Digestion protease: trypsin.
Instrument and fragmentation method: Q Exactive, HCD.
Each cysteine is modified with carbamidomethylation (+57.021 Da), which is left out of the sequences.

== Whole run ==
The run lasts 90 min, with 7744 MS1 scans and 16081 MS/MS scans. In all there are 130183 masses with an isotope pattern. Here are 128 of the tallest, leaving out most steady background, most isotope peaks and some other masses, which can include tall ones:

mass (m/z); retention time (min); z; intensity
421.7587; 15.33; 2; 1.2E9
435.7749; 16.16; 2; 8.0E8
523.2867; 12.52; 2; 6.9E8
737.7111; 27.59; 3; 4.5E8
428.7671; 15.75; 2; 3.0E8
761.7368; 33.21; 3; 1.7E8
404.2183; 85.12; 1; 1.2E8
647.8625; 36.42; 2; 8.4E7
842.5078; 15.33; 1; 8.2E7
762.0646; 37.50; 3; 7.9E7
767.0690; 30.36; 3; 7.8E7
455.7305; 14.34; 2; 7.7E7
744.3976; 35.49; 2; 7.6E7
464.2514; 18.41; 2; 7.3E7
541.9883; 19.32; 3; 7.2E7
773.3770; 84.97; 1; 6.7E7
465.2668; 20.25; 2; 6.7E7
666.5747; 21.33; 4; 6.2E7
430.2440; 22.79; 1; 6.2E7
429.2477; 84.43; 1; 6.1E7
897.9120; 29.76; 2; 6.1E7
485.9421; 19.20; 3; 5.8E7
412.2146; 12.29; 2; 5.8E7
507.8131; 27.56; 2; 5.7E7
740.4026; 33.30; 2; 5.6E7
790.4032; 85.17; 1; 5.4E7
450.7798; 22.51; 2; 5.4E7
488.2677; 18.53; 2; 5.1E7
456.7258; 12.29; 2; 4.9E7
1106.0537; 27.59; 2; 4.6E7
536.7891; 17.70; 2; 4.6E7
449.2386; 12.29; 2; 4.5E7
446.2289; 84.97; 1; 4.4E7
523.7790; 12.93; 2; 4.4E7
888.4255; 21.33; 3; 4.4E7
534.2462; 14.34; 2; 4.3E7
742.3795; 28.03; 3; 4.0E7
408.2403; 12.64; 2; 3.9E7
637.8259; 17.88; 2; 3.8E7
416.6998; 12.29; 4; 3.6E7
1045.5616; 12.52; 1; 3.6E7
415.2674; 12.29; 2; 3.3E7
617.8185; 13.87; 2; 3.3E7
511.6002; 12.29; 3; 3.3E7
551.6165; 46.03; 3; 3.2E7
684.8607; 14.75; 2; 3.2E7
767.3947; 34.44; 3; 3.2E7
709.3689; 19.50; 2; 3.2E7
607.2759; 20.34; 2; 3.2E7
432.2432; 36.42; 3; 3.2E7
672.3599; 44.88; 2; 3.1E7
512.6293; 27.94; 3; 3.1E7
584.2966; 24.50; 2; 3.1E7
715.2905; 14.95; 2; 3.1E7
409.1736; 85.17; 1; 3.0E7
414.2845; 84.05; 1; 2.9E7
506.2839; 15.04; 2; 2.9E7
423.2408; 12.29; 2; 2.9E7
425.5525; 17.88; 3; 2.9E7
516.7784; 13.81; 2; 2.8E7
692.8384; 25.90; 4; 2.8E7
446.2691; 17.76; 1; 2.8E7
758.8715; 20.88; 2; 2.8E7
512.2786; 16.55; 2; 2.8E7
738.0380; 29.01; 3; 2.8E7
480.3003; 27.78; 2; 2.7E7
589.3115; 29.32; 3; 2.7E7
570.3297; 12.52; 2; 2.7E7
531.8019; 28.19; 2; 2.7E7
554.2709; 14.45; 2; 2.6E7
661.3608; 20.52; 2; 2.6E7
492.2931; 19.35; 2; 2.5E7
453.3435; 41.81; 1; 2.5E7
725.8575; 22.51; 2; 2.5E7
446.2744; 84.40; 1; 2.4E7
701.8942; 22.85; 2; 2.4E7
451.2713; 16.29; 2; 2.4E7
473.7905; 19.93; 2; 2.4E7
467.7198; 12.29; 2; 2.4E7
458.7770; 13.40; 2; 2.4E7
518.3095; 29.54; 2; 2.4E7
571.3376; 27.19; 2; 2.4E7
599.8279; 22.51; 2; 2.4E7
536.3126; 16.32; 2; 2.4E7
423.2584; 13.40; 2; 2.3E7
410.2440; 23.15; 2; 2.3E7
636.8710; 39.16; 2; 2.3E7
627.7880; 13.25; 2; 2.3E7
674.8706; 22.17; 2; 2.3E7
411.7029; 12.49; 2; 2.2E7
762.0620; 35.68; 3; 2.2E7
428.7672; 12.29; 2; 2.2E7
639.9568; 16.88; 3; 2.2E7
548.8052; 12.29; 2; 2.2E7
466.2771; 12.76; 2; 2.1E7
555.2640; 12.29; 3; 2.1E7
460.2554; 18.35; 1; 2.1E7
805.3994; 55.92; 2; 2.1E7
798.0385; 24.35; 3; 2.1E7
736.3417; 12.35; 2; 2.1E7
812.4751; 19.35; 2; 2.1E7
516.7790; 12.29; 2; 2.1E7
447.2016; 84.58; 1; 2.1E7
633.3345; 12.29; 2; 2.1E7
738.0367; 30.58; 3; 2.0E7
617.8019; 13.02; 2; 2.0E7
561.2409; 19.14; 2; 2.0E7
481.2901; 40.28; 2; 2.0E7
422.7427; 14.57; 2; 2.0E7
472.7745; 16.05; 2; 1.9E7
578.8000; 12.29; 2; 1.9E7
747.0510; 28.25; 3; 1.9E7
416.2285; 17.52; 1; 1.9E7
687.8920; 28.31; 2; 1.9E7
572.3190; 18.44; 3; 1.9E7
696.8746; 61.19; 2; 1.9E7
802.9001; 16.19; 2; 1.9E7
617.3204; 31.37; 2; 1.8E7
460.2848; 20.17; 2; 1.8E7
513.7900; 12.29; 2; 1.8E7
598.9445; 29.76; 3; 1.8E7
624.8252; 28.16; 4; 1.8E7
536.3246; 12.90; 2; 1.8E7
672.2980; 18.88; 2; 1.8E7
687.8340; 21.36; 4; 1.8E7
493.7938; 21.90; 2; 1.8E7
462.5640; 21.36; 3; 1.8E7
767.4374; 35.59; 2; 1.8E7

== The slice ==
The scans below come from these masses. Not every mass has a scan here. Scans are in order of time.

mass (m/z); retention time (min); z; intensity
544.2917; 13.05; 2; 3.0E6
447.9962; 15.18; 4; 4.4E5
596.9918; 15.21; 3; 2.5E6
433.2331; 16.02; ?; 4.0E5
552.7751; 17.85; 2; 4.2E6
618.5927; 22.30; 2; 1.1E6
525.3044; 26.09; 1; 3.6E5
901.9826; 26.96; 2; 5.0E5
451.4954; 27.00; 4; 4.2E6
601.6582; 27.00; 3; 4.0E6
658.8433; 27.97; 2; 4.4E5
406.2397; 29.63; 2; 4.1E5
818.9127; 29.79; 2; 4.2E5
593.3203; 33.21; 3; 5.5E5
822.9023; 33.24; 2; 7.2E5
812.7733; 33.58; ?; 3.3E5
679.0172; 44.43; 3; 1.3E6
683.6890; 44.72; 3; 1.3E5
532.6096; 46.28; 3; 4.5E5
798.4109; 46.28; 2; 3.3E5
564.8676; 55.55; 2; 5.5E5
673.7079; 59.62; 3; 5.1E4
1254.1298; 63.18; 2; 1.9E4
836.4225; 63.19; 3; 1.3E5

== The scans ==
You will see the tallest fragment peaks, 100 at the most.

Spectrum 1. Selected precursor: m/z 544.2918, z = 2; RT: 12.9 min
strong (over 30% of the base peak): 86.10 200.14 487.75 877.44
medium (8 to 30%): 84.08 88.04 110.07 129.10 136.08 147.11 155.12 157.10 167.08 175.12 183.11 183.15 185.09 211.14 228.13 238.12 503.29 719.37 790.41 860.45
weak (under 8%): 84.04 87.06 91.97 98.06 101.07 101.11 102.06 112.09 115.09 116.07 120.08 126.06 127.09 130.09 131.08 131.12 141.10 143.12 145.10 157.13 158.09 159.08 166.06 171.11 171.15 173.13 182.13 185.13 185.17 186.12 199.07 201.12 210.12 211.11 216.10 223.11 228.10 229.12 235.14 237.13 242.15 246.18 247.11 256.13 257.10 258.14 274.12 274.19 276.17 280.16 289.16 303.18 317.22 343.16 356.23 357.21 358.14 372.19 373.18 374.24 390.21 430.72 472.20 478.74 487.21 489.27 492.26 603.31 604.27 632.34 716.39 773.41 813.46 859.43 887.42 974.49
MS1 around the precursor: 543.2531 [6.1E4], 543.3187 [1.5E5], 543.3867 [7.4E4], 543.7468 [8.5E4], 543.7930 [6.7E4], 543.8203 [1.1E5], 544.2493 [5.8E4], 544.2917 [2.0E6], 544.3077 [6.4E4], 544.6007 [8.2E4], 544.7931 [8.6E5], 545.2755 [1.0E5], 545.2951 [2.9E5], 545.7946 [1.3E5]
Rank 1: IPSASEINTR
P(correct): 0.99
Fragment ions:
84.04,imm E-H2O
86.10,imm L/I
87.06,imm N
102.06,imm E
112.09,imm R-NH3
131.08,internal-SA-CO
157.10,internal-PS-CO
158.09,y1-NH3
159.08,internal-SA
167.08,internal-PS-H2O
175.12,y1
183.15,a2
185.09,internal-PS
200.14,internal-IN-CO
211.14,b2
216.10,internal-NT
228.13,internal-IN
238.12,internal-PSA-H2O
256.13,internal-PSA
276.17,y2
280.16,b3-H2O
343.16,internal-PSAS
373.18,y3-NH3
390.21,y3
472.20,internal-PSASE
478.74,y9-H2O++
487.75,y9++
503.29,y4
632.34,y5
719.37,y6
790.41,y7
859.43,y8-H2O
877.44,y8
974.49,y9

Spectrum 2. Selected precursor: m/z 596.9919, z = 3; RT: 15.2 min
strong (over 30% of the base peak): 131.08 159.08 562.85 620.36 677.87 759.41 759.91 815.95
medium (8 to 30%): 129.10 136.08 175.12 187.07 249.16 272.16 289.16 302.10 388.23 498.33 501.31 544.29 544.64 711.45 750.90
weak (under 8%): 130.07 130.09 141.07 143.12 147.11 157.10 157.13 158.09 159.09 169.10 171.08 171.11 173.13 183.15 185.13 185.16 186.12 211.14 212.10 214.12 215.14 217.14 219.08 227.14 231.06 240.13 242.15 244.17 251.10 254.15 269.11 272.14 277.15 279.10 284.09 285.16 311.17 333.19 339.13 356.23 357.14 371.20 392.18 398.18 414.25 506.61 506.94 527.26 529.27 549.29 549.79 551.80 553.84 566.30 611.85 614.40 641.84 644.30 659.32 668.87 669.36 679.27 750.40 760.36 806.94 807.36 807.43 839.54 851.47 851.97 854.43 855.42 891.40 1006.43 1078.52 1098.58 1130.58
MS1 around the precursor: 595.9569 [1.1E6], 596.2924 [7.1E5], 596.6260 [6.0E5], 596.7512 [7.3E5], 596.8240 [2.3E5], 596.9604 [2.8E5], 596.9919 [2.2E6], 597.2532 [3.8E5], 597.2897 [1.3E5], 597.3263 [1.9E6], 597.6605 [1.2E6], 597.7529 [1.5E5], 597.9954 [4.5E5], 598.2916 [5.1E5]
Rank 1: SALYDDERKPLIVGGR
P(correct): 0.99
Fragment ions:
129.10,internal-VG-CO
131.08,a2
136.08,imm Y
141.07,b2-H2O
157.10,internal-VG
157.13,internal-AL-CO
158.09,y1-NH3
159.08,b2
175.12,y1
183.15,internal-PL-CO
185.13,internal-AL
211.14,internal-PL
214.12,internal-VGG
231.06,internal-DD
244.17,a3
249.16,internal-LY-CO
251.10,internal-YD-CO
254.15,b3-H2O
272.14,y3-NH3
272.16,b3
277.15,internal-LY
279.10,internal-YD
289.16,y3
356.23,y7++
371.20,y4-NH3
388.23,y4
392.18,internal-LYD
414.25,internal-ERK
498.33,y9++
501.31,y5
506.61,y13+++
506.94,y13+++ 13C
529.27,internal-DERK
553.84,y10-H2O++
562.85,y10++
611.85,y11-NH3++
614.40,y6
620.36,y11++
668.87,y12-H2O++
669.36,y12-NH3++
677.87,y12++
711.45,y7
750.40,y13-H2O++
750.90,y13-H2O++ 13C
759.41,y13++
759.91,y13++ 13C
806.94,y14-H2O++
807.43,y14-NH3++
815.95,y14++
839.54,y8
851.47,y15++
1078.52,b9

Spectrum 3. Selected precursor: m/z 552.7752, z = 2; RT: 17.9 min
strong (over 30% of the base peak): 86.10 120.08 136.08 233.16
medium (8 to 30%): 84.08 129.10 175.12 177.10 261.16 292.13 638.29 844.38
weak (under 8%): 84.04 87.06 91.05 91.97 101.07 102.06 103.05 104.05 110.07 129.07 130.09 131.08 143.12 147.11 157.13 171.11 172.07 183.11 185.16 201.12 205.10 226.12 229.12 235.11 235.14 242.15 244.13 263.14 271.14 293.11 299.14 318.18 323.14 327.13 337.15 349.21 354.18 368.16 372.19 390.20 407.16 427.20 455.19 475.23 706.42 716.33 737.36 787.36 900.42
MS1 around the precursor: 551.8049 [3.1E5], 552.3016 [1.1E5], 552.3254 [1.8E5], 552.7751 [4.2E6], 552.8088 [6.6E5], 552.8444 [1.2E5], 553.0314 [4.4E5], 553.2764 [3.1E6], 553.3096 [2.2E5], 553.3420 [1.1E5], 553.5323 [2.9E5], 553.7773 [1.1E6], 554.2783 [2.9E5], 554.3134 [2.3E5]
Rank 1: FLGAYYENK
P(correct): 0.75
Fragment ions:
84.04,imm E-H2O
84.08,imm K-NH3
86.10,imm L/I
87.06,imm N
101.07,internal-GA-CO
102.06,imm E
120.08,imm F
129.07,internal-GA
129.10,y1-H2O
130.09,y1-NH3
136.08,imm Y
143.12,internal-LG-CO
147.11,y1
171.11,internal-LG
233.16,a2
235.11,internal-AY
242.15,internal-LGA
244.13,y2-NH3
261.16,b2
292.13,internal-GAY
293.11,internal-YE
299.14,internal-YY-CO
318.18,b3
327.13,internal-YY
372.19,y3-H2O
390.20,y3
407.16,internal-YEN
455.19,internal-GAYY
716.33,y5
787.36,y6
844.38,b7

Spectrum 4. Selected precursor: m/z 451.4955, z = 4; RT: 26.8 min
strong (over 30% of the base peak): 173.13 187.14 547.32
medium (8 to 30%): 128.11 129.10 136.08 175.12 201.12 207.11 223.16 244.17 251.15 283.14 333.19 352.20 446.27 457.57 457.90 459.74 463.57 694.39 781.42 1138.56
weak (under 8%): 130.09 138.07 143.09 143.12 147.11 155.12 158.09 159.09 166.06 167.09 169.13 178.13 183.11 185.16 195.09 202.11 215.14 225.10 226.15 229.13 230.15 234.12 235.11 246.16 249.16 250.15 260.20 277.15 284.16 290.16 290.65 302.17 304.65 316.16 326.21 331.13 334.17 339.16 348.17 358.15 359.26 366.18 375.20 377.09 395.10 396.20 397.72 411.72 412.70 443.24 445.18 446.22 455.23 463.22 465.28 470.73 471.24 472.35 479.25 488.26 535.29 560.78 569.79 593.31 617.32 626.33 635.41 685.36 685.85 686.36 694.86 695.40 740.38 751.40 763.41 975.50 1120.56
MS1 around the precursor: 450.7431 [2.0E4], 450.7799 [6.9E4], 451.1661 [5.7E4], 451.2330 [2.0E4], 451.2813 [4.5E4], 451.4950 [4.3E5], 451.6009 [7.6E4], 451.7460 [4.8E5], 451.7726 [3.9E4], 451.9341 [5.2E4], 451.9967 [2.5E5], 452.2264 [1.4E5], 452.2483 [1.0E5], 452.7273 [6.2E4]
Rank 1: TVTLHIYGHSFTLSAR
P(correct): 0.99
Fragment ions:
136.08,imm Y
158.09,y1-NH3
167.09,internal-GH-CO
173.13,a2
175.12,y1
183.11,b2-H2O
187.14,internal-TL-CO
195.09,internal-GH
201.12,b2
207.11,internal-SF-CO
215.14,internal-TL
223.16,internal-LH-CO
225.10,internal-HS
229.13,y2-NH3
235.11,internal-SF
246.16,y2
249.16,internal-IY-CO
251.15,internal-LH
277.15,internal-IY
284.16,b3-H2O
302.17,b3
316.16,y3-NH3
333.19,y3
352.20,internal-TLH
358.15,internal-YGH
443.24,b8++
445.18,internal-YGHS
446.27,y4
459.74,y8++
463.57,y12+++
465.28,internal-TLHI
471.24,internal-HIYG
479.25,y9-H2O++
488.26,y9++
547.32,y5
560.78,y10-H2O++
569.79,y10++
617.32,y11-H2O++
626.33,y11++
685.85,y12-H2O++
686.36,y12-H2O++ 13C
694.39,y6
694.86,y12++
751.40,y13++
763.41,y7-H2O
781.42,y7
975.50,y9
1120.56,y10-H2O
1138.56,y10

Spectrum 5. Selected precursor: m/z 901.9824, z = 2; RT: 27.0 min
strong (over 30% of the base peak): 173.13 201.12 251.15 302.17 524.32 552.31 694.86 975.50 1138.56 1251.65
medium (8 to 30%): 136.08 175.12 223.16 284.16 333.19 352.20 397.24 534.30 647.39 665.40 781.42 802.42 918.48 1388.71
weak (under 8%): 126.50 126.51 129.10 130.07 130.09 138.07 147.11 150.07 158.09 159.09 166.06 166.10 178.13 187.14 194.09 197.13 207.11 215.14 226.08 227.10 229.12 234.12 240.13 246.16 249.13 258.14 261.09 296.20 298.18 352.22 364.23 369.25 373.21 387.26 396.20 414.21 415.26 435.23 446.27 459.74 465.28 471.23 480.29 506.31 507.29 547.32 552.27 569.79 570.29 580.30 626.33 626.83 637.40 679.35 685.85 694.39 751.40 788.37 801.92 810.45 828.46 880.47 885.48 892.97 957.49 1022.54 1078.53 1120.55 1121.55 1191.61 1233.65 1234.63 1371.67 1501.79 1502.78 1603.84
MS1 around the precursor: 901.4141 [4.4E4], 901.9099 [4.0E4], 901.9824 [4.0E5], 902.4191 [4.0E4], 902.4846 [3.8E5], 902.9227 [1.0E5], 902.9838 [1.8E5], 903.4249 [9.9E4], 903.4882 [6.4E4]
Same neutral mass as scan 4, at another charge and at about the same time. Shared peaks include that scan's y7, y8++, y9, y10, y10++, y11++, y12++ and y13++.
Rank 1: TVTLHIYGHSFTLSAR
P(correct): 0.99
Fragment ions:
136.08,imm Y
158.09,y1-NH3
173.13,a2
175.12,y1
187.14,internal-TL-CO
197.13,internal-TL-H2O
201.12,b2
215.14,internal-TL
223.16,internal-LH-CO
246.16,y2
251.15,internal-LH
284.16,b3-H2O
302.17,b3
333.19,y3
352.20,internal-TLH
364.23,internal-LHI
373.21,internal-TLSA
387.26,a4
397.24,b4-H2O
414.21,internal-HIY
415.26,b4
446.27,y4
459.74,y8++
465.28,internal-TLHI
471.23,internal-HIYG
524.32,a5
534.30,b5-H2O
547.32,y5
552.31,b5
569.79,y10++
570.29,y10++ 13C
626.33,y11++
637.40,a6
647.39,b6-H2O
665.40,b6
679.35,b12++
685.85,y12-H2O++
694.39,y6
694.86,y12++
751.40,y13++
781.42,y7
801.92,y14++
802.42,y14++ 13C
810.45,b7-H2O
828.46,b7
885.48,b8
892.97,p-H2O++
918.48,y8
957.49,y9-H2O
975.50,y9
1022.54,b9
1120.55,y10-H2O
1121.55,y10-H2O 13C
1138.56,y10
1234.63,y11-NH3
1251.65,y11
1371.67,y12-NH3
1388.71,y12
1501.79,y13
1502.78,y13 13C

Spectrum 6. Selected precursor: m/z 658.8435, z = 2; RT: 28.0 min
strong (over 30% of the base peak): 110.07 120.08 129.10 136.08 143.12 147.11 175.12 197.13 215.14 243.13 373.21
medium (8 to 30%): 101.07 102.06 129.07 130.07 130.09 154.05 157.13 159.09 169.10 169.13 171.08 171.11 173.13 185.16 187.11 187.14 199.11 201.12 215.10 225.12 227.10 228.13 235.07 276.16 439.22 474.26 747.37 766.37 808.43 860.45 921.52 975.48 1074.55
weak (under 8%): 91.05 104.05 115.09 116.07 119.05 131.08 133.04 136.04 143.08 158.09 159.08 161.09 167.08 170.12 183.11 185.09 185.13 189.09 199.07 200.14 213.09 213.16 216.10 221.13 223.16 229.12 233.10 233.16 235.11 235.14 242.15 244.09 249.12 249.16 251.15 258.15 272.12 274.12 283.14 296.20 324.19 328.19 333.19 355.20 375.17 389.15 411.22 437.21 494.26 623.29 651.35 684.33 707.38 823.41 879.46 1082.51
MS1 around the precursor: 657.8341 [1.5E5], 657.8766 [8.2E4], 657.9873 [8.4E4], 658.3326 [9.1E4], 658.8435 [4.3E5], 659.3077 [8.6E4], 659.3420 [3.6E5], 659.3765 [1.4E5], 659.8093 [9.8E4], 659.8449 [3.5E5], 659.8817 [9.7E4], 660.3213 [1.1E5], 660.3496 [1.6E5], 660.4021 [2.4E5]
Rank 1: EIVDLCLTPEK
P(correct): 0.99
Fragment ions:
102.06,a1
129.10,y1-H2O
130.09,y1-NH3
133.04,imm C(cam)
147.11,y1
215.14,a2
225.12,b2-H2O
243.13,b2
258.15,y2-H2O
276.16,y2
324.19,b3-H2O
328.19,internal-IVD
355.20,y3-H2O
373.21,y3
375.17,internal-CLT
389.15,internal-DLC
439.22,b4-H2O
474.26,y4
747.37,y6
860.45,y7
975.48,y8
1074.55,y9

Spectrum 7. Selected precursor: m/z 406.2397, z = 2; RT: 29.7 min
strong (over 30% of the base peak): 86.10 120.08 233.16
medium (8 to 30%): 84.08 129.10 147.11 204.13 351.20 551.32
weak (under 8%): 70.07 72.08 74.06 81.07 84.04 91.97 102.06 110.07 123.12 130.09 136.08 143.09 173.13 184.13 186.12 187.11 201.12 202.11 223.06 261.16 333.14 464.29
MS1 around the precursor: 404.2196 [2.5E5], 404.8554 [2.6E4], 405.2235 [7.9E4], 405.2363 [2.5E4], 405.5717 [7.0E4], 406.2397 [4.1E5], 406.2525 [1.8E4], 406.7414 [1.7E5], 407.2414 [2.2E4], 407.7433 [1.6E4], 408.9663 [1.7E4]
Rank 1: LFSLFGK
P(correct): 0.90
Fragment ions:
84.08,imm K-NH3
86.10,imm L/I
120.08,imm F
129.10,y1-H2O
130.09,y1-NH3
147.11,y1
173.13,internal-SL-CO
186.12,y2-H2O
187.11,y2-NH3
201.12,internal-SL
204.13,y2
233.16,a2
261.16,b2
351.20,y3
464.29,y4
551.32,y5

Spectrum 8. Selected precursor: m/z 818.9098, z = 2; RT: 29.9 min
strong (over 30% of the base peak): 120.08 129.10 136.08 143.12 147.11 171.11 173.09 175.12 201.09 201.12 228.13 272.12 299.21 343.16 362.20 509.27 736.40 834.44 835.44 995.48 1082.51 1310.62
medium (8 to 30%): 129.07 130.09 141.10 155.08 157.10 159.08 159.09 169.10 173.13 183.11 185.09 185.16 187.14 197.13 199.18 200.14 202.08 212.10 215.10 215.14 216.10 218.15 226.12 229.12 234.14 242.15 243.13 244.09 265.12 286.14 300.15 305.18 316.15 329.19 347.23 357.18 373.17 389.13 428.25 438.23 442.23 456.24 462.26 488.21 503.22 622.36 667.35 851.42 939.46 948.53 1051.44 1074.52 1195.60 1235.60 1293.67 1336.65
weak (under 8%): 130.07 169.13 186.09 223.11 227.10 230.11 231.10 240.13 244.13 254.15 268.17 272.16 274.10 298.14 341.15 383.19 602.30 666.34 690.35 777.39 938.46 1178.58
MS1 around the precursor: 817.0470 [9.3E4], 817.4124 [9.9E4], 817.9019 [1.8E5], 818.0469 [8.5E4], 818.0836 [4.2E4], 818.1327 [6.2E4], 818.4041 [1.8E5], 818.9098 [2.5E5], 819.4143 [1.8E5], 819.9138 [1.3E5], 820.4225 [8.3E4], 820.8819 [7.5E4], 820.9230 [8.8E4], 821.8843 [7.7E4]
Rank 1: VAGVDISGSDGGLFGSAK
P(correct): 0.90
Fragment ions:
120.08,imm F
129.10,y1-H2O
130.09,y1-NH3
143.12,a2
147.11,y1
171.11,b2
200.14,a3
201.12,y2-NH3
216.10,internal-GSA
218.15,y2
228.13,b3
272.12,internal-GVD
298.14,internal-DIS-H2O
305.18,y3
316.15,internal-DIS
343.16,internal-AGVD
362.20,y4
373.17,internal-DISG
442.23,b5
509.27,y5
622.36,y6
736.40,y8
851.42,y9
938.46,y10
995.48,y11
1082.51,y12
1195.60,y13
1310.62,y14

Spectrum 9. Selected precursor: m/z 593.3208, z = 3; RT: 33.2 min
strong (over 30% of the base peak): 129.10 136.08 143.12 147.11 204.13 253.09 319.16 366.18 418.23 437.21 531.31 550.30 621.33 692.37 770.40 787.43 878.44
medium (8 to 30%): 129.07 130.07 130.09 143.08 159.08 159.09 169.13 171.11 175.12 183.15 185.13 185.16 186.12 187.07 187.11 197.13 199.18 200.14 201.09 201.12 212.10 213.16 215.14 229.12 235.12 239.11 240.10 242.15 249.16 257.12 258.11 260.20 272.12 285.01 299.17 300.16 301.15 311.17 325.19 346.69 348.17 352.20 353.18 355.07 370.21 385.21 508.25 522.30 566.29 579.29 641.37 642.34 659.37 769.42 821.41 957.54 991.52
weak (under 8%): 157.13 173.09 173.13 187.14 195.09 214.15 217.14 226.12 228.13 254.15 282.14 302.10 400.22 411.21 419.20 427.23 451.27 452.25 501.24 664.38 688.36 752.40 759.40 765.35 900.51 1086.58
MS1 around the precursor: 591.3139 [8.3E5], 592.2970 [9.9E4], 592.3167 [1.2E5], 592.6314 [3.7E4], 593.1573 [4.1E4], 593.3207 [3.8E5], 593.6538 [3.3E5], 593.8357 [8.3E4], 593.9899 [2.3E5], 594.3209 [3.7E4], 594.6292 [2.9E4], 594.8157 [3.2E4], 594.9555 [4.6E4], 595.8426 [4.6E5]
Rank 1: HDLAIAAEGIQQIVDGK
P(correct): 0.99
Fragment ions:
129.10,y1-H2O
130.09,y1-NH3
143.08,internal-AA
143.12,internal-GI-CO
147.11,y1
157.13,internal-LA-CO
159.08,internal-EG-CO
171.11,internal-GI
173.09,internal-AE-CO
185.13,internal-LA
185.16,internal-IV-CO
186.12,y2-H2O
187.07,internal-EG
187.11,y2-NH3
201.09,internal-AE
201.12,internal-DL-CO
204.13,y2
213.16,internal-IV
214.15,internal-IQ-CO
229.12,internal-DL
240.10,internal-AEG-H2O
242.15,internal-IQ
253.09,b2
257.12,internal-QQ
258.11,internal-AEG
272.12,internal-AAE
299.17,internal-GIQ
300.16,internal-DLA
301.15,y3-H2O
311.17,b6++
319.16,y3
346.69,b7++
348.17,b3-H2O
366.18,b3
370.21,internal-IQQ
385.21,y7-H2O++
400.22,y4-H2O
411.21,b8++
418.23,y4
419.20,b4-H2O
427.23,internal-GIQQ
437.21,b4
522.30,a5
531.31,y5
550.30,b5
621.33,b6
641.37,y6-H2O
642.34,y6-NH3
659.37,y6
664.38,a7
692.37,b7
769.42,y7-H2O
770.40,y7-NH3
787.43,y7
821.41,b8
878.44,b9
900.51,y8
957.54,y9
991.52,b10
1086.58,y10

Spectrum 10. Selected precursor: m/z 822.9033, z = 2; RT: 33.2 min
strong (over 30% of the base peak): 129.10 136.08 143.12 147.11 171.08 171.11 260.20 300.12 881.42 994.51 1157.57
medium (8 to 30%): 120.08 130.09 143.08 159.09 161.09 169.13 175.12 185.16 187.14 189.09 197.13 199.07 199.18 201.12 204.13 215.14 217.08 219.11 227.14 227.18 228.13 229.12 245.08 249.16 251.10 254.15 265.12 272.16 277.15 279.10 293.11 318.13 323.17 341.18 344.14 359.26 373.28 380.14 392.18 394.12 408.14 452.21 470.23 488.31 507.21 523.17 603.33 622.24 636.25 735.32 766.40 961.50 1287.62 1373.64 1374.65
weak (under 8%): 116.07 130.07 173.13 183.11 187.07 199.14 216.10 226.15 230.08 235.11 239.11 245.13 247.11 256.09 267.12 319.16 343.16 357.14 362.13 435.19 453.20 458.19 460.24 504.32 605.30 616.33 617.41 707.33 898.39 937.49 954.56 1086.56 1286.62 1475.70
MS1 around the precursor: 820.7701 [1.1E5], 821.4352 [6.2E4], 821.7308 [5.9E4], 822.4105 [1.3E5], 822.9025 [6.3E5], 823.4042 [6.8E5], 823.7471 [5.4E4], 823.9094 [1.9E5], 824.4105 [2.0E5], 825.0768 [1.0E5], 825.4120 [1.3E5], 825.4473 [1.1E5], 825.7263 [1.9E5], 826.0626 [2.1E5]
Rank 1: GITSEYLDYDEVIK
P(correct): 0.99
Fragment ions:
129.10,y1-H2O
130.09,y1-NH3
136.08,imm Y
143.12,a2
147.11,y1
161.09,internal-TS-CO
171.08,internal-TS-H2O
171.11,b2
187.14,internal-IT-CO
189.09,internal-TS
197.13,internal-IT-H2O
199.07,internal-SE-H2O
201.12,internal-LD-CO
215.14,internal-IT
217.08,internal-SE
229.12,internal-LD
245.08,internal-DE
249.16,internal-YL-CO
251.10,internal-DY-CO
254.15,b3-H2O
260.20,y2
265.12,internal-EY-CO
272.16,b3
277.15,internal-YL
279.10,internal-DY
293.11,internal-EY
300.12,internal-TSE-H2O
318.13,internal-TSE
341.18,b4-H2O
344.14,internal-DEV
359.26,y3
362.13,internal-SEY-H2O
380.14,internal-SEY
392.18,internal-YLD
394.12,internal-DYD
408.14,internal-YDE
470.23,b5-H2O
488.31,y4
507.21,internal-LDYD
523.17,internal-DYDE
603.33,y5
766.40,y6
881.42,y7
994.51,y8
1157.57,y9
1286.62,y10
1287.62,y10 13C
1373.64,y11
1374.65,y11 13C

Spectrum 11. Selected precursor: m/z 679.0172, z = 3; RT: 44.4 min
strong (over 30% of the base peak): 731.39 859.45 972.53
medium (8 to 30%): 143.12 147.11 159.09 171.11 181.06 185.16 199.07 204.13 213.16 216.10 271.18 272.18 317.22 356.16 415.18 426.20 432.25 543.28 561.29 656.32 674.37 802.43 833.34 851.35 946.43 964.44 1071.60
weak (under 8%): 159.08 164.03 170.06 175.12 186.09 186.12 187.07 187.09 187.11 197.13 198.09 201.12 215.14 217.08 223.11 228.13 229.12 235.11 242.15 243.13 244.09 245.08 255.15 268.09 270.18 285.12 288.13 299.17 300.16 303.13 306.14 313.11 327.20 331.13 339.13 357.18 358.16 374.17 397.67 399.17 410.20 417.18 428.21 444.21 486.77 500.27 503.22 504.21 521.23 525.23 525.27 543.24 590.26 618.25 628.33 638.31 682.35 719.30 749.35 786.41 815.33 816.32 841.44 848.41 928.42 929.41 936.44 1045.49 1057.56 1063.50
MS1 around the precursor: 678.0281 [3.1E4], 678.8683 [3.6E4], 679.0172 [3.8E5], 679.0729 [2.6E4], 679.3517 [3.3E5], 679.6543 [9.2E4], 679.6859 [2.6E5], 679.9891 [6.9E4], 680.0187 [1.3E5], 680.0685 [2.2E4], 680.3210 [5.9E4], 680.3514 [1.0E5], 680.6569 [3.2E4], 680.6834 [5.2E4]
Rank 1: SQSAFSEGGLVIGAGLEDLGK
P(correct): 0.99
Fragment ions:
143.12,internal-GL-CO
147.11,y1
159.08,internal-SA
171.11,internal-GL
185.16,internal-LV-CO
186.09,internal-GAG
186.12,y2-H2O
187.07,internal-EG
187.11,y2-NH3
198.09,b2-H2O
199.07,b2-NH3
201.12,internal-DL-CO
204.13,y2
213.16,internal-LV
215.14,internal-LE-CO
216.10,b2
217.08,internal-SE
228.13,internal-GGL
229.12,internal-DL
235.11,internal-FS
242.15,internal-IGA
243.13,internal-LE
244.09,internal-EGG
245.08,internal-ED
270.18,internal-GLV
285.12,b3-H2O
288.13,internal-SAF-H2O
299.17,internal-IGAG
300.16,internal-GLE
303.13,b3
306.14,internal-SAF
317.22,y3
327.20,internal-GGLV
331.13,internal-SEGG
356.16,b4-H2O
357.18,internal-EGGL
358.16,internal-LED
374.17,b4
415.18,internal-GLED
432.25,y4
486.77,y10++
503.22,b5-H2O
504.21,b5-NH3
521.23,b5
543.28,y5-H2O
561.29,y5
590.26,b6-H2O
674.37,y6
719.30,b7-H2O
731.39,y7
802.43,y8
833.34,b9-H2O
841.44,y9-H2O
851.35,b9
859.45,y9
936.44,a10
946.43,b10-H2O
964.44,b10
972.53,y10
1045.49,b11-H2O
1063.50,b11
1071.60,y11

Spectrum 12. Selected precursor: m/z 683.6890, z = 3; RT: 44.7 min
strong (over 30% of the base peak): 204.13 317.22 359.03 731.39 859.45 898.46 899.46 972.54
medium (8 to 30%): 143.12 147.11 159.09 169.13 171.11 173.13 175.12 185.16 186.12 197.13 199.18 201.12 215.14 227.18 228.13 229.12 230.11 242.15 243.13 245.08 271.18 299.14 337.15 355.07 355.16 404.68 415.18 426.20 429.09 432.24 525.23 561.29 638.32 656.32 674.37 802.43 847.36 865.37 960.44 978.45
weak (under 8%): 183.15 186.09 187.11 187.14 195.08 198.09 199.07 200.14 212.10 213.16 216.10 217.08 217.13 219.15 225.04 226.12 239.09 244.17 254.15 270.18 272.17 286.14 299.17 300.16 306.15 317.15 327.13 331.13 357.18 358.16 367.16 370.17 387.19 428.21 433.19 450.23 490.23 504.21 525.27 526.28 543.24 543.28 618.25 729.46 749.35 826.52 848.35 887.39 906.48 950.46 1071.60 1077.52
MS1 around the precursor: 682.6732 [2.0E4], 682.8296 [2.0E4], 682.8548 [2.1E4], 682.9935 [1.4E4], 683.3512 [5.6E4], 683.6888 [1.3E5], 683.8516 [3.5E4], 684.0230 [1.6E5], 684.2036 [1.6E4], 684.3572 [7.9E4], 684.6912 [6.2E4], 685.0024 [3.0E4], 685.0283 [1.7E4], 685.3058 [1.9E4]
Rank 1: none found

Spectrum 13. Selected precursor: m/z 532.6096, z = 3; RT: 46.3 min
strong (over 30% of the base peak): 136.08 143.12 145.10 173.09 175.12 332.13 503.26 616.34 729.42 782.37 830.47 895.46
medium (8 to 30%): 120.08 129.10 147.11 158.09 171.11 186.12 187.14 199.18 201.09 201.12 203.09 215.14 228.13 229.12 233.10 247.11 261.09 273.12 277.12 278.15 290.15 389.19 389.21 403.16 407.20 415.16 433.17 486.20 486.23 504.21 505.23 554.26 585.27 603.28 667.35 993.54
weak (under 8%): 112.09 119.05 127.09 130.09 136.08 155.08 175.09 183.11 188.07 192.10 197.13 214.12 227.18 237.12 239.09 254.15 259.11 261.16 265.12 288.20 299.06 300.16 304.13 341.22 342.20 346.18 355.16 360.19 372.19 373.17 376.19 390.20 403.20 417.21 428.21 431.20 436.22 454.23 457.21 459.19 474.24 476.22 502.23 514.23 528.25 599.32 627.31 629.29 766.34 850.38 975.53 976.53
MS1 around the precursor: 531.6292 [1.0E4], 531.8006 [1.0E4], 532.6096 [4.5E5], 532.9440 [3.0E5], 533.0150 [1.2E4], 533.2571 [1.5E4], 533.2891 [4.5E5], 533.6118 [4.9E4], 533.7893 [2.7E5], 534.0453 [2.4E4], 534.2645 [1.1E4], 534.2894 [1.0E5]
Rank 1: TAMEAVYTLLNVDR
P(correct): 0.99
Fragment ions:
112.09,imm R-NH3
136.08,imm Y
145.10,a2
155.08,b2-H2O
158.09,y1-NH3
173.09,b2
175.09,internal-AM-CO
175.12,y1
186.12,internal-NV-CO
187.14,internal-TL-CO
197.13,internal-TL-H2O
199.18,internal-LL-CO
201.09,internal-EA
203.09,internal-AM
214.12,internal-NV
215.14,internal-TL
227.18,internal-LL
228.13,internal-LN
233.10,internal-ME-CO
237.12,internal-YT-CO
247.11,internal-YT-H2O
261.09,internal-ME
265.12,internal-YT
273.12,y2-NH3
290.15,y2
300.16,internal-EAV
304.13,b3
332.13,internal-AME
341.22,internal-LLN
372.19,y3-NH3
389.21,y3
403.16,internal-AMEA
415.16,b4-H2O
431.20,internal-MEAV
433.17,b4
476.22,a5
486.20,b5-H2O
486.23,y4-NH3
503.26,y4
504.21,b5
585.27,b6-H2O
599.32,y5-NH3
603.28,b6
616.34,y5
729.42,y6
766.34,b7
830.47,y7
975.53,y8-H2O
976.53,y8-H2O 13C
993.54,y8
Likely interfering peptide: GIIDLFEMK (2+), giving y1 147.11, b2 171.11, y2 278.15, y3 407.20, y4 554.26, y5 667.35, y6 782.37, y7 895.46

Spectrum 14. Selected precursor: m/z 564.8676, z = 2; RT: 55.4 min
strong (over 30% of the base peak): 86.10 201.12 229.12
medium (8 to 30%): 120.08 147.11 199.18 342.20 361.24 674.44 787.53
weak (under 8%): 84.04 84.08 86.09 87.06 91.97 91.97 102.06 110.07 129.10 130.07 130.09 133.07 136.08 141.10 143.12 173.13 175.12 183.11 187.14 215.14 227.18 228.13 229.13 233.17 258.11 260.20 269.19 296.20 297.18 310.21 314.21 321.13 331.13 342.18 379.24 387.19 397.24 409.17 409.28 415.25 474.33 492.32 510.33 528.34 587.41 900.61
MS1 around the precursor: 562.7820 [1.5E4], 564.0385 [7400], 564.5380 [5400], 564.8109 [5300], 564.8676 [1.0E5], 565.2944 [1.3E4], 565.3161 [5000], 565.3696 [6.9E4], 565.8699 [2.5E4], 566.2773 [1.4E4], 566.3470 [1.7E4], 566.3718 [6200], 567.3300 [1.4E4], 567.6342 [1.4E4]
Rank 1: DLIISLITLK
P(correct): 0.99
Fragment ions:
84.08,imm K-NH3
86.10,imm L/I
129.10,y1-H2O
130.09,y1-NH3
147.11,y1
187.14,internal-IT-CO
199.18,internal-LI-CO
201.12,a2
215.14,internal-IT
227.18,internal-LI
229.12,b2
260.20,y2
314.21,a3
342.20,b3
361.24,y3
415.25,internal-SLIT
474.33,y4
587.41,y5
674.44,y6
787.53,y7
900.61,y8

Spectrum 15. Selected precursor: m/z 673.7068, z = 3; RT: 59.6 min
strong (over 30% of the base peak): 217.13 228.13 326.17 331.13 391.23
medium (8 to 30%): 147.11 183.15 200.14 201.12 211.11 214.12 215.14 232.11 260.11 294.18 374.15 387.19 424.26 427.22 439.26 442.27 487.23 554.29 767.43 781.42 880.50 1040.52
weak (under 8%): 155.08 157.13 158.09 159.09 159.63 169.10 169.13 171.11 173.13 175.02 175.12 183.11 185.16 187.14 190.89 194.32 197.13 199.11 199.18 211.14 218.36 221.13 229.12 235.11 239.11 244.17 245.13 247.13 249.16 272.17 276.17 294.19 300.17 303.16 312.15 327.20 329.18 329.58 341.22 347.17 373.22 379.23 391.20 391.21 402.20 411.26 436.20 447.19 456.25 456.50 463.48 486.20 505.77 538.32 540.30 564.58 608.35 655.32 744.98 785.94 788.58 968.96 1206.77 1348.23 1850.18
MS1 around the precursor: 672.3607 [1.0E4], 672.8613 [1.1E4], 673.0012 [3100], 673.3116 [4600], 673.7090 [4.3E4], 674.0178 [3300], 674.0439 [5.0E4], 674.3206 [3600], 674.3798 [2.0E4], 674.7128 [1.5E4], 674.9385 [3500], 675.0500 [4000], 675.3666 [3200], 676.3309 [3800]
Rank 1: LNITPIDLVCVNLYPFK
P(correct): 0.75
Fragment ions:
147.11,y1
200.14,a2
211.11,b2-NH3
228.13,b2
276.17,y2-H2O
294.18,y2
326.17,internal-PID
327.20,internal-VNL
329.18,internal-NIT
341.22,b3
373.22,y3-H2O
374.15,internal-CVN
391.23,y3
424.26,b4-H2O
427.22,internal-TPID
439.26,internal-PIDL
442.27,b4
487.23,internal-CVNL
538.32,internal-PIDLV
554.29,y4
767.43,b7
781.42,y6
1040.52,y8

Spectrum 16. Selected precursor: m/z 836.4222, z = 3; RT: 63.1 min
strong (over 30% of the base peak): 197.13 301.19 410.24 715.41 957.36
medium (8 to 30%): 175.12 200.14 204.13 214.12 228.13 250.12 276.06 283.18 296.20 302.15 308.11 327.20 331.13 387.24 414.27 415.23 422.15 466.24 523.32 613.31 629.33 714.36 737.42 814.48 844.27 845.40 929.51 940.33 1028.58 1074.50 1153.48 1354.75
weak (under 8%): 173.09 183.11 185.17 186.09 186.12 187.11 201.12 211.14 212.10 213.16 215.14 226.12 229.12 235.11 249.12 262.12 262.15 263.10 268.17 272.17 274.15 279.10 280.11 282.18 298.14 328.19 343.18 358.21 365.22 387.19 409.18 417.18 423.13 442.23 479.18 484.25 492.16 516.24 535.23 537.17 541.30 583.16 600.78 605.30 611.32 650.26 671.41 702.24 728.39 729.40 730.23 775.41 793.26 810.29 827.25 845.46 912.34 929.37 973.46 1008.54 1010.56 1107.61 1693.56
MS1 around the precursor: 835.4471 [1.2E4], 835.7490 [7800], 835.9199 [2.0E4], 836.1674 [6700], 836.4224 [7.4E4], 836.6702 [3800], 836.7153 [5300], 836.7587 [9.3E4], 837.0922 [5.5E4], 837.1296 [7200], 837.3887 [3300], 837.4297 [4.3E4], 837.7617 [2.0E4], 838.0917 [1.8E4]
Rank 1: FCDCFNIPVLNVVDVPGFLPGK
P(correct): 0.99
Fragment ions:
185.17,internal-VL-CO
186.12,y2-H2O
187.11,y2-NH3
197.13,internal-PV
200.14,internal-NI-CO
204.13,y2
211.14,internal-IP
213.16,internal-VL
214.12,internal-NV
228.13,internal-NI
262.12,internal-FN
268.17,internal-LPG
276.06,internal-CD
280.11,a2
283.18,y3-H2O
301.19,y3
302.15,internal-PGF
308.11,b2
327.20,internal-VLN
358.21,y7++
414.27,y4
415.23,internal-PGFL
422.15,internal-CFN
423.13,b3
523.32,internal-PVLNV
535.23,internal-CFNI
537.17,internal-DCFN
583.16,b4
702.24,a5
715.41,y7
730.23,b5
814.48,y8
827.25,b6-NH3
844.27,b6
929.37,a7
929.51,y9
940.33,b7-NH3
957.36,b7
1028.58,y10
1153.48,b9

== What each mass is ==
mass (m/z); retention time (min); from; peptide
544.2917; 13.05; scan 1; IPSASEINTR
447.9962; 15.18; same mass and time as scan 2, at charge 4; SALYDDERKPLIVGGR
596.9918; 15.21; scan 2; SALYDDERKPLIVGGR
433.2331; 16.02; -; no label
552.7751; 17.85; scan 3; FLGAYYENK (uncertain)
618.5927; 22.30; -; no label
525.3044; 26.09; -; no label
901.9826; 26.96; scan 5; TVTLHIYGHSFTLSAR
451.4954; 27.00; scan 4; TVTLHIYGHSFTLSAR
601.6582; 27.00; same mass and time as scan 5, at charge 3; TVTLHIYGHSFTLSAR
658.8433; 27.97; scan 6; EIVDLCLTPEK
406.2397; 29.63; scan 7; LFSLFGK
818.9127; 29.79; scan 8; VAGVDISGSDGGLFGSAK
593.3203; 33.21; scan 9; HDLAIAAEGIQQIVDGK
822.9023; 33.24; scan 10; GITSEYLDYDEVIK
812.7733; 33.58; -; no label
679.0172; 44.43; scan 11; SQSAFSEGGLVIGAGLEDLGK
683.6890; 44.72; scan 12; no label
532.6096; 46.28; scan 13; TAMEAVYTLLNVDR
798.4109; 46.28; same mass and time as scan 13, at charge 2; TAMEAVYTLLNVDR
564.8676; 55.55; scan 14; DLIISLITLK
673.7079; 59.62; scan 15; LNITPIDLVCVNLYPFK (uncertain)
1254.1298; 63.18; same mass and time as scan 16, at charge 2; FCDCFNIPVLNVVDVPGFLPGK
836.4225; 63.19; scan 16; FCDCFNIPVLNVVDVPGFLPGK